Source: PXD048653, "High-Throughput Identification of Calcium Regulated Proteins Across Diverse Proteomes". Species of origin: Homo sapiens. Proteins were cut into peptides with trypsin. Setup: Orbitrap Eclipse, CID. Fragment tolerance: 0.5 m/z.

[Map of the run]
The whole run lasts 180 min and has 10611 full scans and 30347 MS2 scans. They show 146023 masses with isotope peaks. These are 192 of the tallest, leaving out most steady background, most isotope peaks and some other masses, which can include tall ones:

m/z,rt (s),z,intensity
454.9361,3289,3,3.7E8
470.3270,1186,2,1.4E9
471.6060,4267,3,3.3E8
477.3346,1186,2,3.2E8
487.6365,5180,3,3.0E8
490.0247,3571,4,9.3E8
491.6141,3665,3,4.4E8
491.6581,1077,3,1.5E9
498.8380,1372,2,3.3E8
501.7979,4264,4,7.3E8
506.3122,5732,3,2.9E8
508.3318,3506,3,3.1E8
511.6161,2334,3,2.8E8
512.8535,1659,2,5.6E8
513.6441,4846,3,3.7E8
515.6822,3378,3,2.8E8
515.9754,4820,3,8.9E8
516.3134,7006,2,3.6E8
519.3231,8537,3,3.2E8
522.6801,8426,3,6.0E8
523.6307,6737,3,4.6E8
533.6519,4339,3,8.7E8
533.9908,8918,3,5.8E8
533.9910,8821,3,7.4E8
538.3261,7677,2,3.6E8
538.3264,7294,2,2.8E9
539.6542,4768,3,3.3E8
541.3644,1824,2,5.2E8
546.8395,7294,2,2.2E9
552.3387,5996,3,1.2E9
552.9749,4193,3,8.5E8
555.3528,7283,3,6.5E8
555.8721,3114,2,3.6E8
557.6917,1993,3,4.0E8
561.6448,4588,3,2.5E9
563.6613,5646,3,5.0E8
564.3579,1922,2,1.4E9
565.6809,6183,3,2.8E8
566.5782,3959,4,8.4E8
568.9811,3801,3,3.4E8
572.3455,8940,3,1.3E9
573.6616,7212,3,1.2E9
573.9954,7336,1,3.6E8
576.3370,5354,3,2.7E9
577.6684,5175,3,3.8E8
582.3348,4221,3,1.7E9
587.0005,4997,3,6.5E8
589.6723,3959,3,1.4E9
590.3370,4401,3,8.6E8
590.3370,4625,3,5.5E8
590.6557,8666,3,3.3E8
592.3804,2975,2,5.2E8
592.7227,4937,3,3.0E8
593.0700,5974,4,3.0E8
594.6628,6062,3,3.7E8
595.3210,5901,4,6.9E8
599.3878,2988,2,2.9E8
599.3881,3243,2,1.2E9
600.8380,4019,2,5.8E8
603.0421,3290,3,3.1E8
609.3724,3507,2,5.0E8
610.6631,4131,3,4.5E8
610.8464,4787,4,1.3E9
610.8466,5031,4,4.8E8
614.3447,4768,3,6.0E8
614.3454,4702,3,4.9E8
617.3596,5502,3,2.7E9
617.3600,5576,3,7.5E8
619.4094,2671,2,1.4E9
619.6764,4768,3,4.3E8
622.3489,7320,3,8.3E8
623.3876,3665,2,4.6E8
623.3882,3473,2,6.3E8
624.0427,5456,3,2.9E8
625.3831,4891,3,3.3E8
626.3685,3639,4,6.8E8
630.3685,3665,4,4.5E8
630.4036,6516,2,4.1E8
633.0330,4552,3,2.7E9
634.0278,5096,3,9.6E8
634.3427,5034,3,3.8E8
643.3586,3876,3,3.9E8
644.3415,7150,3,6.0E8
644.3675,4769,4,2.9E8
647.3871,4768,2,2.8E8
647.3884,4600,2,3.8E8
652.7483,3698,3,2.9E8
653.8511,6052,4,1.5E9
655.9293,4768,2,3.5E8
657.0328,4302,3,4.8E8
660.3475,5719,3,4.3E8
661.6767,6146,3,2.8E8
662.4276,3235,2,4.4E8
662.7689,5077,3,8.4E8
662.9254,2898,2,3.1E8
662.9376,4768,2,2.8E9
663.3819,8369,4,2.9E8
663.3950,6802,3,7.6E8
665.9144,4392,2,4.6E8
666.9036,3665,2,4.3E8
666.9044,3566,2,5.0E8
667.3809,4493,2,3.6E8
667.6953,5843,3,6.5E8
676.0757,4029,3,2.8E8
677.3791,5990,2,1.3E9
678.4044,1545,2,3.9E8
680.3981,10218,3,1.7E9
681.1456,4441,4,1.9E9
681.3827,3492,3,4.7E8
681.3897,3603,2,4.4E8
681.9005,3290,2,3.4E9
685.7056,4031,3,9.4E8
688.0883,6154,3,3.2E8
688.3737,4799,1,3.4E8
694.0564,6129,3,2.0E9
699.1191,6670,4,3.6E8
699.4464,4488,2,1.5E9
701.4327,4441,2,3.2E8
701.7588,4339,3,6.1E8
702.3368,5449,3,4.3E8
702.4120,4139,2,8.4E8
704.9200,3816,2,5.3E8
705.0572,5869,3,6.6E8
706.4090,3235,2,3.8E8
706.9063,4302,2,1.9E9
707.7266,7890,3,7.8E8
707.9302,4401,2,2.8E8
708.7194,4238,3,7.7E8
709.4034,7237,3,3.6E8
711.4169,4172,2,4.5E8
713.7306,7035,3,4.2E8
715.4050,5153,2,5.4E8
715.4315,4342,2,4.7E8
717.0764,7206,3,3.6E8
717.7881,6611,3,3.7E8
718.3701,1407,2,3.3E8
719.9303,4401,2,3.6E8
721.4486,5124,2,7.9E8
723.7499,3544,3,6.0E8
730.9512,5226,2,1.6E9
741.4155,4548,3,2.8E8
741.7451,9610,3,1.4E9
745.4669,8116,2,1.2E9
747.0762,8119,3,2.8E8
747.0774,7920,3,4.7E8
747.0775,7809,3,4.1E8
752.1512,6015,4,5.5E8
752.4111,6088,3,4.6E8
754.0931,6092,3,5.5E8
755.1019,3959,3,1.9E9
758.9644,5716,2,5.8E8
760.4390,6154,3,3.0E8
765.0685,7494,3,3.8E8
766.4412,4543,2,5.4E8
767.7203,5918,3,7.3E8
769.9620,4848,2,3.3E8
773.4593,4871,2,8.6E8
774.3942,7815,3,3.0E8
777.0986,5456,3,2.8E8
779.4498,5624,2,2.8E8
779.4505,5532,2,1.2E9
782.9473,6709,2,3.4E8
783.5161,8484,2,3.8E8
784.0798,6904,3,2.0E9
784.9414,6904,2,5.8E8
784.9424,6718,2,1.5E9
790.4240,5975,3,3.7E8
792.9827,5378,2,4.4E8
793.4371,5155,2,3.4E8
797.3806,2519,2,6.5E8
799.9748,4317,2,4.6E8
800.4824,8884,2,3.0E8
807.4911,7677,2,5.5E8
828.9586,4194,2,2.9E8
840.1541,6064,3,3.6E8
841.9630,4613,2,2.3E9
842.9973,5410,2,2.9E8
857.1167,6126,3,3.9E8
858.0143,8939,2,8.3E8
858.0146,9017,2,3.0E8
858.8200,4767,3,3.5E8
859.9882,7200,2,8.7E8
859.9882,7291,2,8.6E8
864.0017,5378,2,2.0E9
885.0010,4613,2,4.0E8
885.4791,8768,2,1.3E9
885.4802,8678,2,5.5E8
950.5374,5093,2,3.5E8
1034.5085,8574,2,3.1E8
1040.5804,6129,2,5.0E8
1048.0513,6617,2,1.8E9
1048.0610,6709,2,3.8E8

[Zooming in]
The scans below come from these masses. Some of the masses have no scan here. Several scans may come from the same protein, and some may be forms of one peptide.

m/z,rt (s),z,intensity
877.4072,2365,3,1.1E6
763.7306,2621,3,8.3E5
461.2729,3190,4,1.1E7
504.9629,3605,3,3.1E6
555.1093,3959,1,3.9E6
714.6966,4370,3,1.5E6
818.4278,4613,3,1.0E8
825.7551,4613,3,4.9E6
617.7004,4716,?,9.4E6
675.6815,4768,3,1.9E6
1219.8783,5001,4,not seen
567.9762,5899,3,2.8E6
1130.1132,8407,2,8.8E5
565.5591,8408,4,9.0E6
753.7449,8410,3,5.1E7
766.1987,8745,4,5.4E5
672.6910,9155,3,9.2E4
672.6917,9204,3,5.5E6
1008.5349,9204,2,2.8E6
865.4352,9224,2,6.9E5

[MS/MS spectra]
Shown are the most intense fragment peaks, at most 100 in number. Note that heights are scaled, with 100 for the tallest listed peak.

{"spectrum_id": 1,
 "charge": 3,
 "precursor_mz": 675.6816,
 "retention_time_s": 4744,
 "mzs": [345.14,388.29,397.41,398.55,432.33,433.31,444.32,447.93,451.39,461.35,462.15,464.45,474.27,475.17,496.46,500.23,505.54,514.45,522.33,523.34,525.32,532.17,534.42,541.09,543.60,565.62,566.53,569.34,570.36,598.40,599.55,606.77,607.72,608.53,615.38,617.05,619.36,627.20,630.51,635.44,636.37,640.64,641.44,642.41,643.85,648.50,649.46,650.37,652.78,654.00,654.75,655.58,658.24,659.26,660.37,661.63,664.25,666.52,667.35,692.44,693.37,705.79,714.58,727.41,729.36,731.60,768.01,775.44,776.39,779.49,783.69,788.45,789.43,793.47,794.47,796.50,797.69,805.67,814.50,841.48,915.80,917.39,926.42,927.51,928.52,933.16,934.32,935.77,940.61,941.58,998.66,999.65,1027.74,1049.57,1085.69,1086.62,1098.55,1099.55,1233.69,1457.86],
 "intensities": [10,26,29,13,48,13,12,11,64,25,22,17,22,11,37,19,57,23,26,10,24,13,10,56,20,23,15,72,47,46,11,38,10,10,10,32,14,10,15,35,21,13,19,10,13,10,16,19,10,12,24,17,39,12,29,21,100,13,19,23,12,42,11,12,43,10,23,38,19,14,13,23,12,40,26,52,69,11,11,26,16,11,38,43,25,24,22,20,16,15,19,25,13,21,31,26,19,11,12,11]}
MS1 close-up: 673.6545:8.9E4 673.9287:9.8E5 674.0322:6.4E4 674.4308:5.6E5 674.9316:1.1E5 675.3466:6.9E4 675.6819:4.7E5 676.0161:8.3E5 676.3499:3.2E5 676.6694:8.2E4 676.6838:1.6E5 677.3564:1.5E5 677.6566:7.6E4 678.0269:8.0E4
Rank 1: (tmtpro)-GC(cam)IGTFSAMNLHSGLR, near certain
Peak labels: 345.14 y3, 432.33 y4, 433.31 y4 13C, 464.45 y8^2 or y13^3, 522.33 b2, 523.34 b2 13C, 541.09 b8-H2O^2, 543.60 y10^2, 569.34 y5, 615.38 b9^2, 617.05 y11^2, 635.44 b3, 667.35 y12^2, 692.44 b4, 693.37 b4 13C, 729.36 b11^2, 775.44 b5-H2O, 776.39 b5-H2O 13C, 779.49 y7-NH3, 793.47 b5, 794.47 b5 13C, 796.50 y7, 797.69 b12^2, 926.42 b15^2, 927.51 y8, 928.52 y8 13C, 940.61 b6, 998.66 y9, 1085.69 y10, 1086.62 y10 13C, 1098.55 b8, 1099.55 b8 13C

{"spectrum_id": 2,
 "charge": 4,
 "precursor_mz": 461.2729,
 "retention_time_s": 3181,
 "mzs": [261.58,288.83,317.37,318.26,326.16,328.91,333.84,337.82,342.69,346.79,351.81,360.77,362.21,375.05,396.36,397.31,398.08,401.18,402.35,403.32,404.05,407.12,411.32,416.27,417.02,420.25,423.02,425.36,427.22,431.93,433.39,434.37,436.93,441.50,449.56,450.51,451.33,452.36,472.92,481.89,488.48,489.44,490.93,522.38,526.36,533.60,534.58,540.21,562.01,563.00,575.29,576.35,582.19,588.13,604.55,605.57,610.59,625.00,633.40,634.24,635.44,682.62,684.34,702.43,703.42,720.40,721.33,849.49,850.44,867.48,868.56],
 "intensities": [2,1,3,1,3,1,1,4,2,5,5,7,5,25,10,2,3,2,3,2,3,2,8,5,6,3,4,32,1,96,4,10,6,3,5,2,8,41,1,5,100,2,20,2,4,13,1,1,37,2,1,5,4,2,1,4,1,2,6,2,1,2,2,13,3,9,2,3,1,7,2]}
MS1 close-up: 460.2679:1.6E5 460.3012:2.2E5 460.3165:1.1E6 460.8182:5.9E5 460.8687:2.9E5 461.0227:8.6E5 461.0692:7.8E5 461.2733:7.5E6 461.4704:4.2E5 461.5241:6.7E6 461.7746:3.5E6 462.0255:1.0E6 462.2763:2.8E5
Rank 1: (tmtpro)-GVDGSFLARPSK(tmtpro), near certain
Peak labels: 362.21 b1, 375.05 y7^3, 396.36 y4^2, 425.36 b6-H2O^2, 431.93 y5^2, 434.37 b6^2, 451.33 y1, 488.48 y6^2, 490.93 b7^2, 562.01 y7^2, 576.35 b3, 605.57 y8^2, 633.40 b4, 634.24 b4 13C, 702.43 b5-H2O, 703.42 b5-H2O 13C, 720.40 b5, 721.33 b5 13C, 849.49 b6-H2O, 850.44 b6-H2O 13C, 867.48 b6, 868.56 b6 13C

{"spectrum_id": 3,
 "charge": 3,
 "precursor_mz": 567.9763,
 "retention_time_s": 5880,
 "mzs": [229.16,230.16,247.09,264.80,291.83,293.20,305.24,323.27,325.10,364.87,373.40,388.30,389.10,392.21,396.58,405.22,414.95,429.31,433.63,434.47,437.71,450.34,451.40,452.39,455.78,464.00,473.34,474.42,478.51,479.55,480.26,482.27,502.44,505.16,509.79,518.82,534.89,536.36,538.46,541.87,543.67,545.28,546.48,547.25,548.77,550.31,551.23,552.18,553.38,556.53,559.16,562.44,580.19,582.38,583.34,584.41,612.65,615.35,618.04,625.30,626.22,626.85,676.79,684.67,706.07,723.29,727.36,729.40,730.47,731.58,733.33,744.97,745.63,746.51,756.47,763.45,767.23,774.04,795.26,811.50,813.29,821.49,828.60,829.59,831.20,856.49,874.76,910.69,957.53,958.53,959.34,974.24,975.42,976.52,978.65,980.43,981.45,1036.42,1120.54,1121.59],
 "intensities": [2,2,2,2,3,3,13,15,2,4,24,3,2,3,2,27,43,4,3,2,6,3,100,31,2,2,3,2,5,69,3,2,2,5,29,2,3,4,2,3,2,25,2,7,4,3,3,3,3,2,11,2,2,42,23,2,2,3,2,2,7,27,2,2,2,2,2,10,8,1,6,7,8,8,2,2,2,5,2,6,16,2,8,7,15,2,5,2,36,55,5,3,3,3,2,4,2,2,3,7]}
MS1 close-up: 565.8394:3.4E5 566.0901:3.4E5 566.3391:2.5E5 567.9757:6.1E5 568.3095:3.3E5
Rank 1: (tmtpro)-GYGFVEYMK(tmtpro), near certain
Peak labels: 373.40 y3^2, 414.95 b5^2, 451.40 y1, 452.39 y1 13C, 479.55 b6^2, 582.38 y2 or b3, 729.40 b4, 745.63 y3, 828.60 b5, 856.49 y4-H2O, 957.53 b6

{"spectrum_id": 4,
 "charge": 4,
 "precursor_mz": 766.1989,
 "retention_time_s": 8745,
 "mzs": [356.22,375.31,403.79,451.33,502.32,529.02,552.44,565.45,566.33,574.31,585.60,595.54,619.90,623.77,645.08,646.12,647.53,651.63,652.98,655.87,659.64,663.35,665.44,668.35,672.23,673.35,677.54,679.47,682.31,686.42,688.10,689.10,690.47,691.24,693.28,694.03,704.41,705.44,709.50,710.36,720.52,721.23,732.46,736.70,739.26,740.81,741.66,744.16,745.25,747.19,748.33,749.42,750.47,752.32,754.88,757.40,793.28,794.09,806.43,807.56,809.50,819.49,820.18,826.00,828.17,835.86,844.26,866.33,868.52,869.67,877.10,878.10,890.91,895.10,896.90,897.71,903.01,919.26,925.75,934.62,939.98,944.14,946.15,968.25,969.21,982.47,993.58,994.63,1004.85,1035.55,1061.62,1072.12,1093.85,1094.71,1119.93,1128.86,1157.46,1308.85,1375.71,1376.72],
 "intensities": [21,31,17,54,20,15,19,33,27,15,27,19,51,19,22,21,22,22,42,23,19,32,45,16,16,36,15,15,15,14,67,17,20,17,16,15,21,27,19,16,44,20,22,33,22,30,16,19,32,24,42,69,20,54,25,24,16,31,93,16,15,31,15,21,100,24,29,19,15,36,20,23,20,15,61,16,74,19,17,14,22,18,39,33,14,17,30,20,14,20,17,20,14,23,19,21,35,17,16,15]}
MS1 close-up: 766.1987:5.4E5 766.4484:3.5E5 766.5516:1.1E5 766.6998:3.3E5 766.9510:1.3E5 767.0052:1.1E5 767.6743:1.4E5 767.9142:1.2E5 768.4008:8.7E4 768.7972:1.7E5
Rank 1: LLEPLVTQVTTLVNTNSK(tmtpro)GPSNK(tmtpro), near certain
Peak labels: 356.22 b3, 375.31 y4^2, 403.79 y5^2, 451.33 y1, 565.45 y2, 619.90 y6^2, 665.44 b6, 704.41 b13^2, 720.52 y8^2, 732.46 y4-NH3, 749.42 y4, 750.47 y4 13C, 806.43 y5, 807.56 y5 13C, 828.17 y10^2, 903.01 y20^3, 946.15 y21^3, 993.58 b9, 994.63 b9 13C, 1094.71 b10, 1128.86 b18^2, 1157.46 b19^2

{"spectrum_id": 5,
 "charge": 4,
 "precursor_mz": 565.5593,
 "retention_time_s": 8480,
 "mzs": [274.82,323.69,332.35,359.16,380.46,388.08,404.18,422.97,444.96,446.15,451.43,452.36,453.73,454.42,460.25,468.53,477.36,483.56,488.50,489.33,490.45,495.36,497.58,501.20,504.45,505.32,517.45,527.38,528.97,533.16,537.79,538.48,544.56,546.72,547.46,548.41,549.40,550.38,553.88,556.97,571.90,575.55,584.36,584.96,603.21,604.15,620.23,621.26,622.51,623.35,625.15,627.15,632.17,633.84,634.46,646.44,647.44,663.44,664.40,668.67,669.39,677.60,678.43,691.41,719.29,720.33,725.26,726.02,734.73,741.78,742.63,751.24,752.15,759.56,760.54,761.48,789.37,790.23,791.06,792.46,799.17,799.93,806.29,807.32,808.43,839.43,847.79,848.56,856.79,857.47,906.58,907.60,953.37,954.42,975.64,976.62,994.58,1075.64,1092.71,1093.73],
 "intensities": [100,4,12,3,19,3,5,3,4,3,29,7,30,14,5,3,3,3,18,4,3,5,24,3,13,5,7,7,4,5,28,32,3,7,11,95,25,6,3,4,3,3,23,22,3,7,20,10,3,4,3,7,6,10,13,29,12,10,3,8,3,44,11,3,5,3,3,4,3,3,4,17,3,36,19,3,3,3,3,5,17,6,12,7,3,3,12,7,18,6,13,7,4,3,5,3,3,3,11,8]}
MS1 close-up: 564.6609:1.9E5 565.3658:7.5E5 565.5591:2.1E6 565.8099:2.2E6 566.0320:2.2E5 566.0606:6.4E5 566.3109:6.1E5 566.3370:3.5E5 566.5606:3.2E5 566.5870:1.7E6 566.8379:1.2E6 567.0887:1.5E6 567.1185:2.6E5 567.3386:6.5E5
Rank 1: (tmtpro)-VIELFSVC(cam)TNEDPK(tmtpro), near certain
Peak labels: 274.82 y2^2, 332.35 y3^2, 380.46 b4^2, 451.43 y1, 452.36 y1 13C, 504.45 y6^2, 517.45 b2, 548.41 y2, 549.40 y2 13C, 584.36 y7^2, 633.84 y8^2, 646.44 b3, 647.44 b3 13C, 663.44 y3, 664.40 y3 13C, 677.60 b9^2 or y9^2, 751.24 y10^2, 759.56 b4, 760.54 b4 13C, 792.46 y4, 799.17 b11^2, 856.79 b12^2, 906.58 b5 or y5, 975.64 b6-H2O, 976.62 b6-H2O 13C, 1092.71 b7, 1093.73 b7 13C

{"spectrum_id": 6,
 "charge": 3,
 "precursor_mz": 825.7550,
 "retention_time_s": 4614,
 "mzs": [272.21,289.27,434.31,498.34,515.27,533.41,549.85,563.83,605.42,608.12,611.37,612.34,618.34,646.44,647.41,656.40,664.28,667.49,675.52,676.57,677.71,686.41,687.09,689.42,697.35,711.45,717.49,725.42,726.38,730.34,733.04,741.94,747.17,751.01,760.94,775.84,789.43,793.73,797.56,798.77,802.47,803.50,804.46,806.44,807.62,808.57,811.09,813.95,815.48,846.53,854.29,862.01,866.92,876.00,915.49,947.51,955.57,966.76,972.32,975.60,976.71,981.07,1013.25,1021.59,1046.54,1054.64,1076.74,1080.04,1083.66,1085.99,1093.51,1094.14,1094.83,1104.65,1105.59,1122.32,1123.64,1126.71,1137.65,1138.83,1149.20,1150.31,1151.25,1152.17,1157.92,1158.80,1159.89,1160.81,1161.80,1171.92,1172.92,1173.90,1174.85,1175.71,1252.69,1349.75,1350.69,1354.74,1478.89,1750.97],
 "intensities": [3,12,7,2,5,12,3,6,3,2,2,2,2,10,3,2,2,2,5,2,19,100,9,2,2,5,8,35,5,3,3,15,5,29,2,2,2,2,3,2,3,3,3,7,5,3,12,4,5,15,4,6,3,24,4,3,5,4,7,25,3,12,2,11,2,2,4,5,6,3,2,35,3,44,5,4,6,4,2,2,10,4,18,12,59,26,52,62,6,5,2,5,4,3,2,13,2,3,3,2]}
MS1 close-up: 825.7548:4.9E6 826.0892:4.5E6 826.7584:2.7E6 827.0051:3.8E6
Rank 1: (tmtpro)-EVIAEEEPPTVTEPLPENR + a sodium ion in place of a proton (+21.982 Da) (site open), very likely
Peak labels: 272.21 y2-NH3, 289.27 y2, 434.31 b1, 515.27 y4, 533.41 b2, 646.44 b3, 647.41 b3 13C, 675.52 y12^2, 711.45 b10^2, 717.49 b4, 725.42 y6, 726.38 y6 13C, 741.94 y13-H2O^2, 751.01 y13^2, 760.94 b11^2, 802.47 b12-H2O^2, 815.48 y14^2, 846.53 b5, 876.00 b13^2, 955.57 y8, 975.60 b6, 976.71 b6 13C, 981.07 b15^2, 1021.59 y18^2, 1054.64 y9, 1094.14 b17^2, 1126.71 b7, 1137.65 y10-H2O, 1151.25 b18^2, 1252.69 y11, 1349.75 y12, 1350.69 y12 13C, 1750.97 b13

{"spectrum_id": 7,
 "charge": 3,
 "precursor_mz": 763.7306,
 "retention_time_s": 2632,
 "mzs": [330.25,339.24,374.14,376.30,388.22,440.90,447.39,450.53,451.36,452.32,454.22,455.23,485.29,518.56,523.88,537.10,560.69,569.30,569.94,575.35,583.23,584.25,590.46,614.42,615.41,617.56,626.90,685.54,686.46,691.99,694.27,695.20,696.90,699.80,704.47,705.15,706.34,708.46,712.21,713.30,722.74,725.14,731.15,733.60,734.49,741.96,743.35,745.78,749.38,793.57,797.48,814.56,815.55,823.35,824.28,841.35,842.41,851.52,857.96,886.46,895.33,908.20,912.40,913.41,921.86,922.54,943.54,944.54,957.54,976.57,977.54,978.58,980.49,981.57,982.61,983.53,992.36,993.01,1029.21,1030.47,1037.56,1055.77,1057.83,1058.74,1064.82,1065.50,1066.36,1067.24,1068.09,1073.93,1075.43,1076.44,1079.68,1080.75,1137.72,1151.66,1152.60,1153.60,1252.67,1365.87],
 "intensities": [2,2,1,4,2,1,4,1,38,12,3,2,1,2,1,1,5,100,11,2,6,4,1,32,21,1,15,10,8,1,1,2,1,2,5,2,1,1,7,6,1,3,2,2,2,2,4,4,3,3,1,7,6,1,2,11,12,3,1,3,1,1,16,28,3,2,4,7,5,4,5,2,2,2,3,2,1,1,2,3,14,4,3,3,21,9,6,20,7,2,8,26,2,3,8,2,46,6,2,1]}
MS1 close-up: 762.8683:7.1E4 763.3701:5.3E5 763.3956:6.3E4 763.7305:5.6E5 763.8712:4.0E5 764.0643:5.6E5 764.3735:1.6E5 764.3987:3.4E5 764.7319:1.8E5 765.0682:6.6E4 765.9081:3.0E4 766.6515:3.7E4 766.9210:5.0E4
Rank 1: (tmtpro)-AAAGEFADDPC(cam)SSVK(tmtpro)R, near certain
Peak labels: 376.30 b1, 447.39 b2, 518.56 b3, 569.30 y7^2, 626.90 y8^2, 704.47 b5, 851.52 b6, 886.46 y13^2, 913.41 y14-H2O^2 or y14-NH3^2, 922.54 b7, 957.54 y15^2, 1037.56 b8, 1137.72 y7, 1152.60 b9, 1153.60 b9 13C

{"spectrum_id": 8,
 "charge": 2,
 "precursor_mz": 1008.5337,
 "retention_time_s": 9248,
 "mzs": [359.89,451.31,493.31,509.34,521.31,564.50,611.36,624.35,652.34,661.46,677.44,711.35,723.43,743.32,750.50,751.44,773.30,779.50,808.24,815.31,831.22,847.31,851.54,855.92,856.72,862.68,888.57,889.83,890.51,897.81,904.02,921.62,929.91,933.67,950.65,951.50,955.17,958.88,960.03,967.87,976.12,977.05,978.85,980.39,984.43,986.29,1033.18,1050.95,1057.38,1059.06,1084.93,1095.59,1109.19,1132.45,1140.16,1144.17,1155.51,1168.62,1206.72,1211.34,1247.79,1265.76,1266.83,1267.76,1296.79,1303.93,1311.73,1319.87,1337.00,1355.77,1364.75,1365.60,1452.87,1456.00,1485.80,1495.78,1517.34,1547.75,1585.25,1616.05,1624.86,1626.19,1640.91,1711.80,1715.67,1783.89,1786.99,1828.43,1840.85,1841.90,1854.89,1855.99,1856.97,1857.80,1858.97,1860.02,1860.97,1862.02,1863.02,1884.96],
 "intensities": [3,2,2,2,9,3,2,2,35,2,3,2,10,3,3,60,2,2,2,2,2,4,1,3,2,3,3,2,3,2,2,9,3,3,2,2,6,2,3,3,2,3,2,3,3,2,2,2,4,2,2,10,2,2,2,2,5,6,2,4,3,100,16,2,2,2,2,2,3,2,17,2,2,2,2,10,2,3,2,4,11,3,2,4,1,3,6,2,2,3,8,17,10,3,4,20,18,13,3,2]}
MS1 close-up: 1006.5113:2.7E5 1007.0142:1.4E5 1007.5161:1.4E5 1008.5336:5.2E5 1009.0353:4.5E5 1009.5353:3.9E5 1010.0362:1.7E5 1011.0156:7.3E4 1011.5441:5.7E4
Rank 1: (tmtpro)-SEMVPSC(cam)PFIYIIR, near certain
Peak labels: 521.31 b2, 564.50 y4, 624.35 a3, 652.34 b3, 677.44 y5, 723.43 a4, 751.44 b4, 921.62 y7, 1095.59 b7, 1168.62 y9, 1247.79 y10-H2O, 1265.76 y10, 1266.83 y10 13C, 1364.75 y11, 1365.60 y11 13C, 1452.87 b10, 1495.78 y12, 1624.86 y13, 1841.90 b13

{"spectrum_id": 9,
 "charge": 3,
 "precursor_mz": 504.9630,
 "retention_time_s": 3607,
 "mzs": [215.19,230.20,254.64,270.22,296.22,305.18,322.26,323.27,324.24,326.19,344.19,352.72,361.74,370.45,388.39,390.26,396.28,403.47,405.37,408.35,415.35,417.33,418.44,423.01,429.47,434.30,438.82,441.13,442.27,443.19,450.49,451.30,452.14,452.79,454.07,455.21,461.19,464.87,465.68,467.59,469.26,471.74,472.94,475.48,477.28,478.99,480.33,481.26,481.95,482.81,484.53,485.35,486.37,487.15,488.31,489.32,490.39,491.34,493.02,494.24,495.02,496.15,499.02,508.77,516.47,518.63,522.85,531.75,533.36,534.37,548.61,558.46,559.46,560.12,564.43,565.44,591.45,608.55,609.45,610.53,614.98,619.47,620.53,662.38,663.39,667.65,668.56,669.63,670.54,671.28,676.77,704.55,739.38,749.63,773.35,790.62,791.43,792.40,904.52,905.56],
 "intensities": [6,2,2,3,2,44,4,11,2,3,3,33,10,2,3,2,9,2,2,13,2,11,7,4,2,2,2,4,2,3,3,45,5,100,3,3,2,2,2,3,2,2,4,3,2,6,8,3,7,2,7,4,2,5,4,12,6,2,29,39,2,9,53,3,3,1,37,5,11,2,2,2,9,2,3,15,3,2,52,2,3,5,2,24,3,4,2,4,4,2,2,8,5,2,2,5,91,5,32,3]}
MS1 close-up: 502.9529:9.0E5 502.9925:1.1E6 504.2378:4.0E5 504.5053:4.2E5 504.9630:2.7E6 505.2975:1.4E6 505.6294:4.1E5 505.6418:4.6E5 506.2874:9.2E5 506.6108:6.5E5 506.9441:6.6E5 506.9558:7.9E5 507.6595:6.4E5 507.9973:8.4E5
Rank 1: (tmtpro)-IDEELTGK(tmtpro), near certain
Peak labels: 305.18 y3^2, 361.74 y4^2, 396.28 b4^2, 417.33 y5-H2O^2, 451.30 y1, 452.14 y1 13C, 452.79 b5^2, 494.24 b6-H2O^2, 499.02 prec-H2O^3, 522.85 b7-H2O^2, 533.36 b2, 534.37 b2 13C, 609.45 y3, 610.53 y3 13C, 662.38 b3, 663.39 b3 13C, 791.43 b4, 792.40 b4 13C, 904.52 b5, 905.56 b5 13C

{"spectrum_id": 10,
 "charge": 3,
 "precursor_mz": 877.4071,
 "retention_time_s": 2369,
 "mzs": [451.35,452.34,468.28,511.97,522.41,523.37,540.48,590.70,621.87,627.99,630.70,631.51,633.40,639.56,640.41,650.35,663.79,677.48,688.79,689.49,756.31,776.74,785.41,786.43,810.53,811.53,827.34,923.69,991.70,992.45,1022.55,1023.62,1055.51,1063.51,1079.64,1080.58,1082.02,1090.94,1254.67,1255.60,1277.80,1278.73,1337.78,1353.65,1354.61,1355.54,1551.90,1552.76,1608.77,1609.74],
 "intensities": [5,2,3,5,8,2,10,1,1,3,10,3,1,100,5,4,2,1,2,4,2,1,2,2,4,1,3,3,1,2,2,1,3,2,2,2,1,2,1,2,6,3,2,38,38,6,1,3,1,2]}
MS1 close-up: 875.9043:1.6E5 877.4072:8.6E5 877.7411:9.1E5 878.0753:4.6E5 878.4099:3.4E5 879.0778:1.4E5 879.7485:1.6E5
Rank 1: NEDFAAHPGEDAVPTGPDC(cam)QAK(tmtpro), near certain
Peak labels: 451.35 y1, 452.34 y1 13C, 511.97 y6^2, 522.41 y2, 523.37 y2 13C, 540.48 y7^2, 627.99 b12^2, 630.70 y9-H2O^2, 639.56 y9^2, 650.35 y3, 785.41 b7, 810.53 y4, 811.53 y4 13C, 923.69 y15^2, 1022.55 y6, 1023.62 y6 13C, 1079.64 y7, 1277.80 y9, 1278.73 y9 13C, 1353.65 b13, 1354.61 b13 13C, 1608.77 b16, 1609.74 b16 13C

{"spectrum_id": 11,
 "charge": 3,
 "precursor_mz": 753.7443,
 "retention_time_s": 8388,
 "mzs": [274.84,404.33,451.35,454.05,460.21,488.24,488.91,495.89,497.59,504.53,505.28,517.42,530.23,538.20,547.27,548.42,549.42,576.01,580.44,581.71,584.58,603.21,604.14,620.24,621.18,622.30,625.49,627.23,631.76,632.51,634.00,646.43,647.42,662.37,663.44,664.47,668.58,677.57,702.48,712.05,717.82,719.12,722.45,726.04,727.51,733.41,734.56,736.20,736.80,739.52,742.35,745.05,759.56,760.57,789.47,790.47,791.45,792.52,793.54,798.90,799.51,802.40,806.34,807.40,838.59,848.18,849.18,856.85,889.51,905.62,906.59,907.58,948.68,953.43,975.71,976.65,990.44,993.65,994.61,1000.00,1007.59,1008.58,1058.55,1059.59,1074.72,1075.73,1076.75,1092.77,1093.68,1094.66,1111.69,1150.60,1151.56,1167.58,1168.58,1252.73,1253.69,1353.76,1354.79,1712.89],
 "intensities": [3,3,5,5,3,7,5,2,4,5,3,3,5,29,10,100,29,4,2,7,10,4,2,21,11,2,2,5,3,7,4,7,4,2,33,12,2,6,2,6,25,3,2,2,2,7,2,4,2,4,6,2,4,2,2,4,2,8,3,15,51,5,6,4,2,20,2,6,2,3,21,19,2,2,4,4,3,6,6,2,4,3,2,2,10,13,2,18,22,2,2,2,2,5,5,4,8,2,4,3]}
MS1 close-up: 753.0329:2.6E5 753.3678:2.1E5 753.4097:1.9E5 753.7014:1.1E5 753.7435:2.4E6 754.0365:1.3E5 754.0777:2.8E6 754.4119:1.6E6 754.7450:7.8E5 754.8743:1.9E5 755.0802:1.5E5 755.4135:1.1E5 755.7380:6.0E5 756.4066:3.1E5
Same neutral mass as scan 5, in a different charge state, but 2 min earlier. Shared peaks include scan 5's b7, y1, y2, y2^2, y3, y4, y7^2 and y8^2.
Rank 1: (tmtpro)-VIELFSVC(cam)TNEDPK(tmtpro), near certain
Peak labels: 274.84 y2^2, 404.33 b1, 451.35 y1, 517.42 b2, 538.20 b7-H2O^2, 547.27 b7^2, 548.42 y2, 549.42 y2 13C, 584.58 y7^2, 634.00 y8^2, 663.44 y3, 664.47 y3 13C, 759.56 b4, 760.57 b4 13C, 792.52 y4, 793.54 y4 13C, 798.90 b11^2 or y11-NH3^2, 906.59 b5 or y5, 975.71 b6-H2O, 993.65 b6, 1007.59 y6, 1008.58 y6 13C, 1074.72 b7-H2O, 1092.77 b7, 1167.58 y7, 1168.58 y7 13C, 1252.73 b8

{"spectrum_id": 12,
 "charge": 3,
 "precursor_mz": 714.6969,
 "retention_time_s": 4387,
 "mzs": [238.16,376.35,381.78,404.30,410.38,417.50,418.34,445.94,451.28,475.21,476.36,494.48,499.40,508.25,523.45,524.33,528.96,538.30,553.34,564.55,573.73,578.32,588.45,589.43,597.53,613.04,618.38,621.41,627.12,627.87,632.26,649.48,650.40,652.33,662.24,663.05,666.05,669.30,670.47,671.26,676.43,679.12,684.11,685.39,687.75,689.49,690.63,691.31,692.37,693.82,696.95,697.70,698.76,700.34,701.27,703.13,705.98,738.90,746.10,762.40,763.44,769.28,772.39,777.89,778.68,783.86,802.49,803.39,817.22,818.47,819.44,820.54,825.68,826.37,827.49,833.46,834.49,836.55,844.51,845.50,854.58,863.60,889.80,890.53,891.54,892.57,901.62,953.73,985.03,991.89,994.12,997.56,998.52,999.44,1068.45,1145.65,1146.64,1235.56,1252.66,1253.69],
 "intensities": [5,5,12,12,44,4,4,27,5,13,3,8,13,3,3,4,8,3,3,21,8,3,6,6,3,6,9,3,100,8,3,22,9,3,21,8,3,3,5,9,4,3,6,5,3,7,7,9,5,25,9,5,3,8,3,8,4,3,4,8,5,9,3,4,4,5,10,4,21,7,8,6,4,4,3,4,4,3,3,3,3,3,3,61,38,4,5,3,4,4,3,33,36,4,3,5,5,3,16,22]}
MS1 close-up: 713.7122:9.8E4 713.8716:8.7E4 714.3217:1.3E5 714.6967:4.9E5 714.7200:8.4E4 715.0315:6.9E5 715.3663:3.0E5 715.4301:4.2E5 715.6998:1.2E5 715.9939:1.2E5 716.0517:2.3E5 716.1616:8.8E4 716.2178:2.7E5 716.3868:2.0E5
Rank 1: (tmtpro)-GDTALGAPSAPEAFYAGSR, near certain
Peak labels: 381.78 b5^2, 410.38 b6^2, 445.94 b7^2, 499.40 y9^2, 553.34 y5, 564.55 b10-H2O^2, 627.12 y12^2, 649.48 b4, 650.40 b4 13C, 662.24 y13^2, 691.31 y14^2, 700.34 y6, 701.27 y6 13C, 762.40 b5, 819.44 b6, 820.54 b6 13C, 890.53 b7, 891.54 b7 13C, 997.56 y9, 1068.45 y10, 1145.65 b10, 1252.66 y12

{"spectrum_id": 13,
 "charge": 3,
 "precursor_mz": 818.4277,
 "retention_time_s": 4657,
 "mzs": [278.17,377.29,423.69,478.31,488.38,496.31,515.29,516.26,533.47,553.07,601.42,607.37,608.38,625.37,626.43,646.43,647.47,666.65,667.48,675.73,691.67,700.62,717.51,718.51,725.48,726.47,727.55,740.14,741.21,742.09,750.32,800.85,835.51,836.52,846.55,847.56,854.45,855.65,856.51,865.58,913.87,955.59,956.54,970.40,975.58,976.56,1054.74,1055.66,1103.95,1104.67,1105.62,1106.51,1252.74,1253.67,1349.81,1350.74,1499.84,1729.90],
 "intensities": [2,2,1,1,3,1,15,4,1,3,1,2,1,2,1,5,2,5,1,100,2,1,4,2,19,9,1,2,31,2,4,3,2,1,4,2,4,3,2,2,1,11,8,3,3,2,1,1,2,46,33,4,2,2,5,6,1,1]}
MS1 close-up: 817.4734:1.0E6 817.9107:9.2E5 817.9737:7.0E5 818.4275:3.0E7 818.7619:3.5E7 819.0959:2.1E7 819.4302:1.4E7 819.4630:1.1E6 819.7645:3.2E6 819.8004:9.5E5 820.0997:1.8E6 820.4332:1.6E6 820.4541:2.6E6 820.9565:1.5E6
Relative to scan 6, this peptide measures about 21.98 Da lighter. The peaks in common include that scan's b5, b6, y4, y6, y8, y11, y12 and y12^2. Moved by the same mass: that scan's b7 to 1104.67.
Rank 1: (tmtpro)-EVIAEEEPPTVTEPLPENR, near certain
Peak labels: 488.38 b6^2, 515.29 y4, 516.26 y4 13C, 646.43 b3, 647.47 b3 13C, 666.65 y12-H2O^2, 675.73 y12^2, 717.51 b4, 718.51 b4 13C, 725.48 y6, 726.47 y6 13C, 741.21 b11-H2O^2, 846.55 b5, 847.56 b5 13C, 854.45 y7, 855.65 y7 13C, 955.59 y8, 956.54 y8 13C, 975.58 b6, 976.56 b6 13C, 1104.67 b7, 1105.62 b7 13C, 1252.74 y11, 1349.81 y12

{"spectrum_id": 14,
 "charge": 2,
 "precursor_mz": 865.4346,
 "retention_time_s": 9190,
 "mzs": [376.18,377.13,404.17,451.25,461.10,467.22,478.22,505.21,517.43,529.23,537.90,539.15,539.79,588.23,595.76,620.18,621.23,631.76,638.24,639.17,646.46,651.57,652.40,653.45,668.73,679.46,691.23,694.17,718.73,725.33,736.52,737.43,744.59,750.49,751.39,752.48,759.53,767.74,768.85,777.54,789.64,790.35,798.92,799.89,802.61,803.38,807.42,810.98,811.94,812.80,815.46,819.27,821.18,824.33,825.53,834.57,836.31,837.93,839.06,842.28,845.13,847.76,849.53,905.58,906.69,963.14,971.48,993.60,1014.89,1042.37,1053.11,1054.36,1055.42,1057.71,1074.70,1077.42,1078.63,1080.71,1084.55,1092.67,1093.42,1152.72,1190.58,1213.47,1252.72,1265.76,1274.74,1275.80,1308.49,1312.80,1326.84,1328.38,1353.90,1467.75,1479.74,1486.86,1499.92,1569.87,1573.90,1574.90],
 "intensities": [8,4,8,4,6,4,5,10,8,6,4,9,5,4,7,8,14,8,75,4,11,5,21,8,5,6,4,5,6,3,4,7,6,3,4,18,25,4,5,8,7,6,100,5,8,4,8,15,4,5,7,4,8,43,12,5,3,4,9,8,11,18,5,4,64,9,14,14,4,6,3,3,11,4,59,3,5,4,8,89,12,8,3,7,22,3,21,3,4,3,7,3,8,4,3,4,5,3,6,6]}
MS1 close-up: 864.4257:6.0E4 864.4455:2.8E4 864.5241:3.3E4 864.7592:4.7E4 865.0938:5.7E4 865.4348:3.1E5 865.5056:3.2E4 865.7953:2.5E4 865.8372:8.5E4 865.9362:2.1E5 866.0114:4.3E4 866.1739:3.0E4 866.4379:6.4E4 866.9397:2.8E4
Relative to scan 5, the neutral mass is about 529.35 Da lighter. The peaks in common include that scan's b2, b3, b4 and b7.
Rank 1: (tmtpro)-VIELFSVC(cam)TNED, near certain
Peak labels: 376.18 a1, 377.13 y3, 478.22 y4, 517.43 b2, 620.18 y5-H2O, 621.23 y5-NH3, 638.24 y5, 639.17 y5 13C, 646.46 b3, 737.43 y6, 759.53 b4, 824.33 y7, 825.53 y7 13C, 906.69 b5, 971.48 y8, 993.60 b6, 1074.70 b7-H2O, 1084.55 y9, 1092.67 b7, 1213.47 y10, 1252.72 b8, 1353.90 b9, 1467.75 b10

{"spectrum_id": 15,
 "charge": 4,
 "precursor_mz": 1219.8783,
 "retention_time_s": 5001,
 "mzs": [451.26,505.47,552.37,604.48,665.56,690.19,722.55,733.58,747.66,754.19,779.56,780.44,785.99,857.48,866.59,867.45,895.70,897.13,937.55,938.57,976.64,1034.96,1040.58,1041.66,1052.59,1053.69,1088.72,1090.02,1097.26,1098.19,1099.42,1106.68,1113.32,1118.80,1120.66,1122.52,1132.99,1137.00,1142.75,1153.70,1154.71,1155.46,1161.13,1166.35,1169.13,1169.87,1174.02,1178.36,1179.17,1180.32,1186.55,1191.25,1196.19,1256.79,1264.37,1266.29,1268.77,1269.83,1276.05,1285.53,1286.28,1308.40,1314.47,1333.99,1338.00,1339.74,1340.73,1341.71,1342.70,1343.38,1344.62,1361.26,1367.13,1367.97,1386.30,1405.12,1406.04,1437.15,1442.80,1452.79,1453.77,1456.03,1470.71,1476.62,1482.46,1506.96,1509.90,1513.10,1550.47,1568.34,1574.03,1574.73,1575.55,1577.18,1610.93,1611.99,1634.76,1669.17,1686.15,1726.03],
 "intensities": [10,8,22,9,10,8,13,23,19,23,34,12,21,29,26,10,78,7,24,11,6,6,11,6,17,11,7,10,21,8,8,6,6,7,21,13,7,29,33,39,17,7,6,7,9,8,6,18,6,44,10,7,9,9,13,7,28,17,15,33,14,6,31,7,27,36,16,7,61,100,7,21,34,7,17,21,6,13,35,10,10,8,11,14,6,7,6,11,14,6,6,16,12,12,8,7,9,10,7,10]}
Rank 1: (tmtpro)-SLVEPK(tmtpro)EDEK(tmtpro)GDDVDDPENQNSALADTDASGGLTK(tmtpro), near certain
Peak labels: 451.26 y1, 505.47 b2, 552.37 y2, 604.48 b3, 665.56 y3, 722.55 y4, 733.58 b4, 754.19 b8^2, 779.56 y5, 780.44 y5 13C, 866.59 y6, 867.45 y6 13C, 937.55 y7, 938.57 y7 13C, 1052.59 y8, 1053.69 y8 13C, 1097.26 y19^2, 1120.66 b12^2, 1153.70 y9, 1178.36 b13^2, 1180.32 b24^3, 1268.77 y10, 1269.83 y10 13C, 1285.53 b15^2, 1314.47 b28^3, 1338.00 b29^3, 1339.74 y11, 1340.73 y11 13C, 1342.70 b16^2, 1367.13 b30^3, 1405.12 y25^2 or b32^3, 1442.80 b33^3, 1452.79 y12, 1453.77 y12 13C, 1456.03 b18^2, 1506.96 b8, 1513.10 b19^2, 1577.18 b20^2, 1610.93 y14, 1611.99 y14 13C, 1686.15 y27^2

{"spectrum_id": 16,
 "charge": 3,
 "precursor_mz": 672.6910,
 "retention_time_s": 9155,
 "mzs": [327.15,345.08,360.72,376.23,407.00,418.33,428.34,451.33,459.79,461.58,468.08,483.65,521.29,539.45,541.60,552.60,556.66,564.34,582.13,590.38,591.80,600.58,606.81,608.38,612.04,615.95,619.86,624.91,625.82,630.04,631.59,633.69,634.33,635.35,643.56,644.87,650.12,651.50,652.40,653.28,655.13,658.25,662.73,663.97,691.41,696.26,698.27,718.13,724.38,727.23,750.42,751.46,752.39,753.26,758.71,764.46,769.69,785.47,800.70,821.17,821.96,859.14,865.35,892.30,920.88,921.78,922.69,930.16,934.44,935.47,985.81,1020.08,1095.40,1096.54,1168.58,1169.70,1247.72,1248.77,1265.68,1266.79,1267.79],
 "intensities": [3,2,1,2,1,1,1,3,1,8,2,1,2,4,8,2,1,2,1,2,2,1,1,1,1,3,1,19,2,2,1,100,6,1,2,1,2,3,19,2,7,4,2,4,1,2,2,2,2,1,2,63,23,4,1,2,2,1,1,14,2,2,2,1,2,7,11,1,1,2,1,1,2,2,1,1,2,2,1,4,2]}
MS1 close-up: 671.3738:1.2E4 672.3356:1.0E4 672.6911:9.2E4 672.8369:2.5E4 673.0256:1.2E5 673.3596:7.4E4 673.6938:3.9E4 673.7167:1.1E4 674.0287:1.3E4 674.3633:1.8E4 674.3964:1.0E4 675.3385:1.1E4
The same neutral mass as scan 8, in a different charge state, but 2 min earlier. Shared peaks include scan 8's b2, b3, b4, b7 and y4.
Rank 1: (tmtpro)-SEMVPSC(cam)PFIYIIR, near certain
Peak labels: 461.58 y7^2, 521.29 b2, 539.45 b7-H2O^2, 541.60 y8^2, 564.34 y4, 633.69 y10^2, 634.33 b3-H2O, 635.35 b3-H2O 13C, 652.40 b3, 653.28 b3 13C, 718.13 b10-H2O^2, 751.46 b4, 752.39 b4 13C, 1095.40 b7, 1096.54 b7 13C, 1248.77 y10-NH3

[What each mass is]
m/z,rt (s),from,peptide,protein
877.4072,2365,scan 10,NEDFAAHPGEDAVPTGPDC(cam)QAK(tmtpro),AKAP12
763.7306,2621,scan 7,(tmtpro)-AAAGEFADDPC(cam)SSVK(tmtpro)R,CTNNA1
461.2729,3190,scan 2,(tmtpro)-GVDGSFLARPSK(tmtpro),PTPN11 (or a close relative)
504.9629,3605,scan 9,(tmtpro)-IDEELTGK(tmtpro),NUP85
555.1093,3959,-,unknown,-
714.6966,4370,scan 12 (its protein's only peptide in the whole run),(tmtpro)-GDTALGAPSAPEAFYAGSR,MEX3D (rests on one peptide)
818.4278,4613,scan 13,(tmtpro)-EVIAEEEPPTVTEPLPENR,AKAP12
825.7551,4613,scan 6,"(tmtpro)-EVIAEEEPPTVTEPLPENR, carrying a sodium ion in place of a proton (+21.982 Da) at an undetermined site",AKAP12
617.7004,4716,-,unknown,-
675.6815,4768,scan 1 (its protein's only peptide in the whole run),(tmtpro)-GC(cam)IGTFSAMNLHSGLR,AMMECR1 (or a close relative) (rests on one peptide)
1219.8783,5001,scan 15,(tmtpro)-SLVEPK(tmtpro)EDEK(tmtpro)GDDVDDPENQNSALADTDASGGLTK(tmtpro),AKAP12
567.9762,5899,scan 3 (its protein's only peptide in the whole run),(tmtpro)-GYGFVEYMK(tmtpro),RAVER2 (rests on one peptide)
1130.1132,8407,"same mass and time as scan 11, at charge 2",(tmtpro)-VIELFSVC(cam)TNEDPK(tmtpro),PBK
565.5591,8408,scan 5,(tmtpro)-VIELFSVC(cam)TNEDPK(tmtpro),PBK
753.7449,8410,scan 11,(tmtpro)-VIELFSVC(cam)TNEDPK(tmtpro),PBK
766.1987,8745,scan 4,LLEPLVTQVTTLVNTNSK(tmtpro)GPSNK(tmtpro),CTNNA1
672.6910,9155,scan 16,(tmtpro)-SEMVPSC(cam)PFIYIIR,NUP85
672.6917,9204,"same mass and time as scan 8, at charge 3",(tmtpro)-SEMVPSC(cam)PFIYIIR,NUP85
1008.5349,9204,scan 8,(tmtpro)-SEMVPSC(cam)PFIYIIR,NUP85
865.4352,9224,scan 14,(tmtpro)-VIELFSVC(cam)TNED,PBK

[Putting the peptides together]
- Scans 4 and 7: 2 peptides of Catenin alpha-1 (CTNNA1, P35221). These scans cover residues 28-50 and 106-121 of its 906 residues.
- Scans 5, 11 and 14: 2 peptides of Lymphokine-activated killer T-cell-originated protein kinase (PBK, Q96KB5). These scans cover residues 293-306 of its 322 residues.
- Scans 6, 10, 13 and 15: 3 peptides of A-kinase anchor protein 12 (AKAP12, Q02952). These scans cover residues 940-958, 1461-1482 and 1691-1725 of its 1782 residues.
- Scans 8, 9 and 16: 2 peptides of Nuclear pore complex protein Nup85 (NUP85, Q9BW27). These scans cover residues 45-58 and 85-92 of its 656 residues.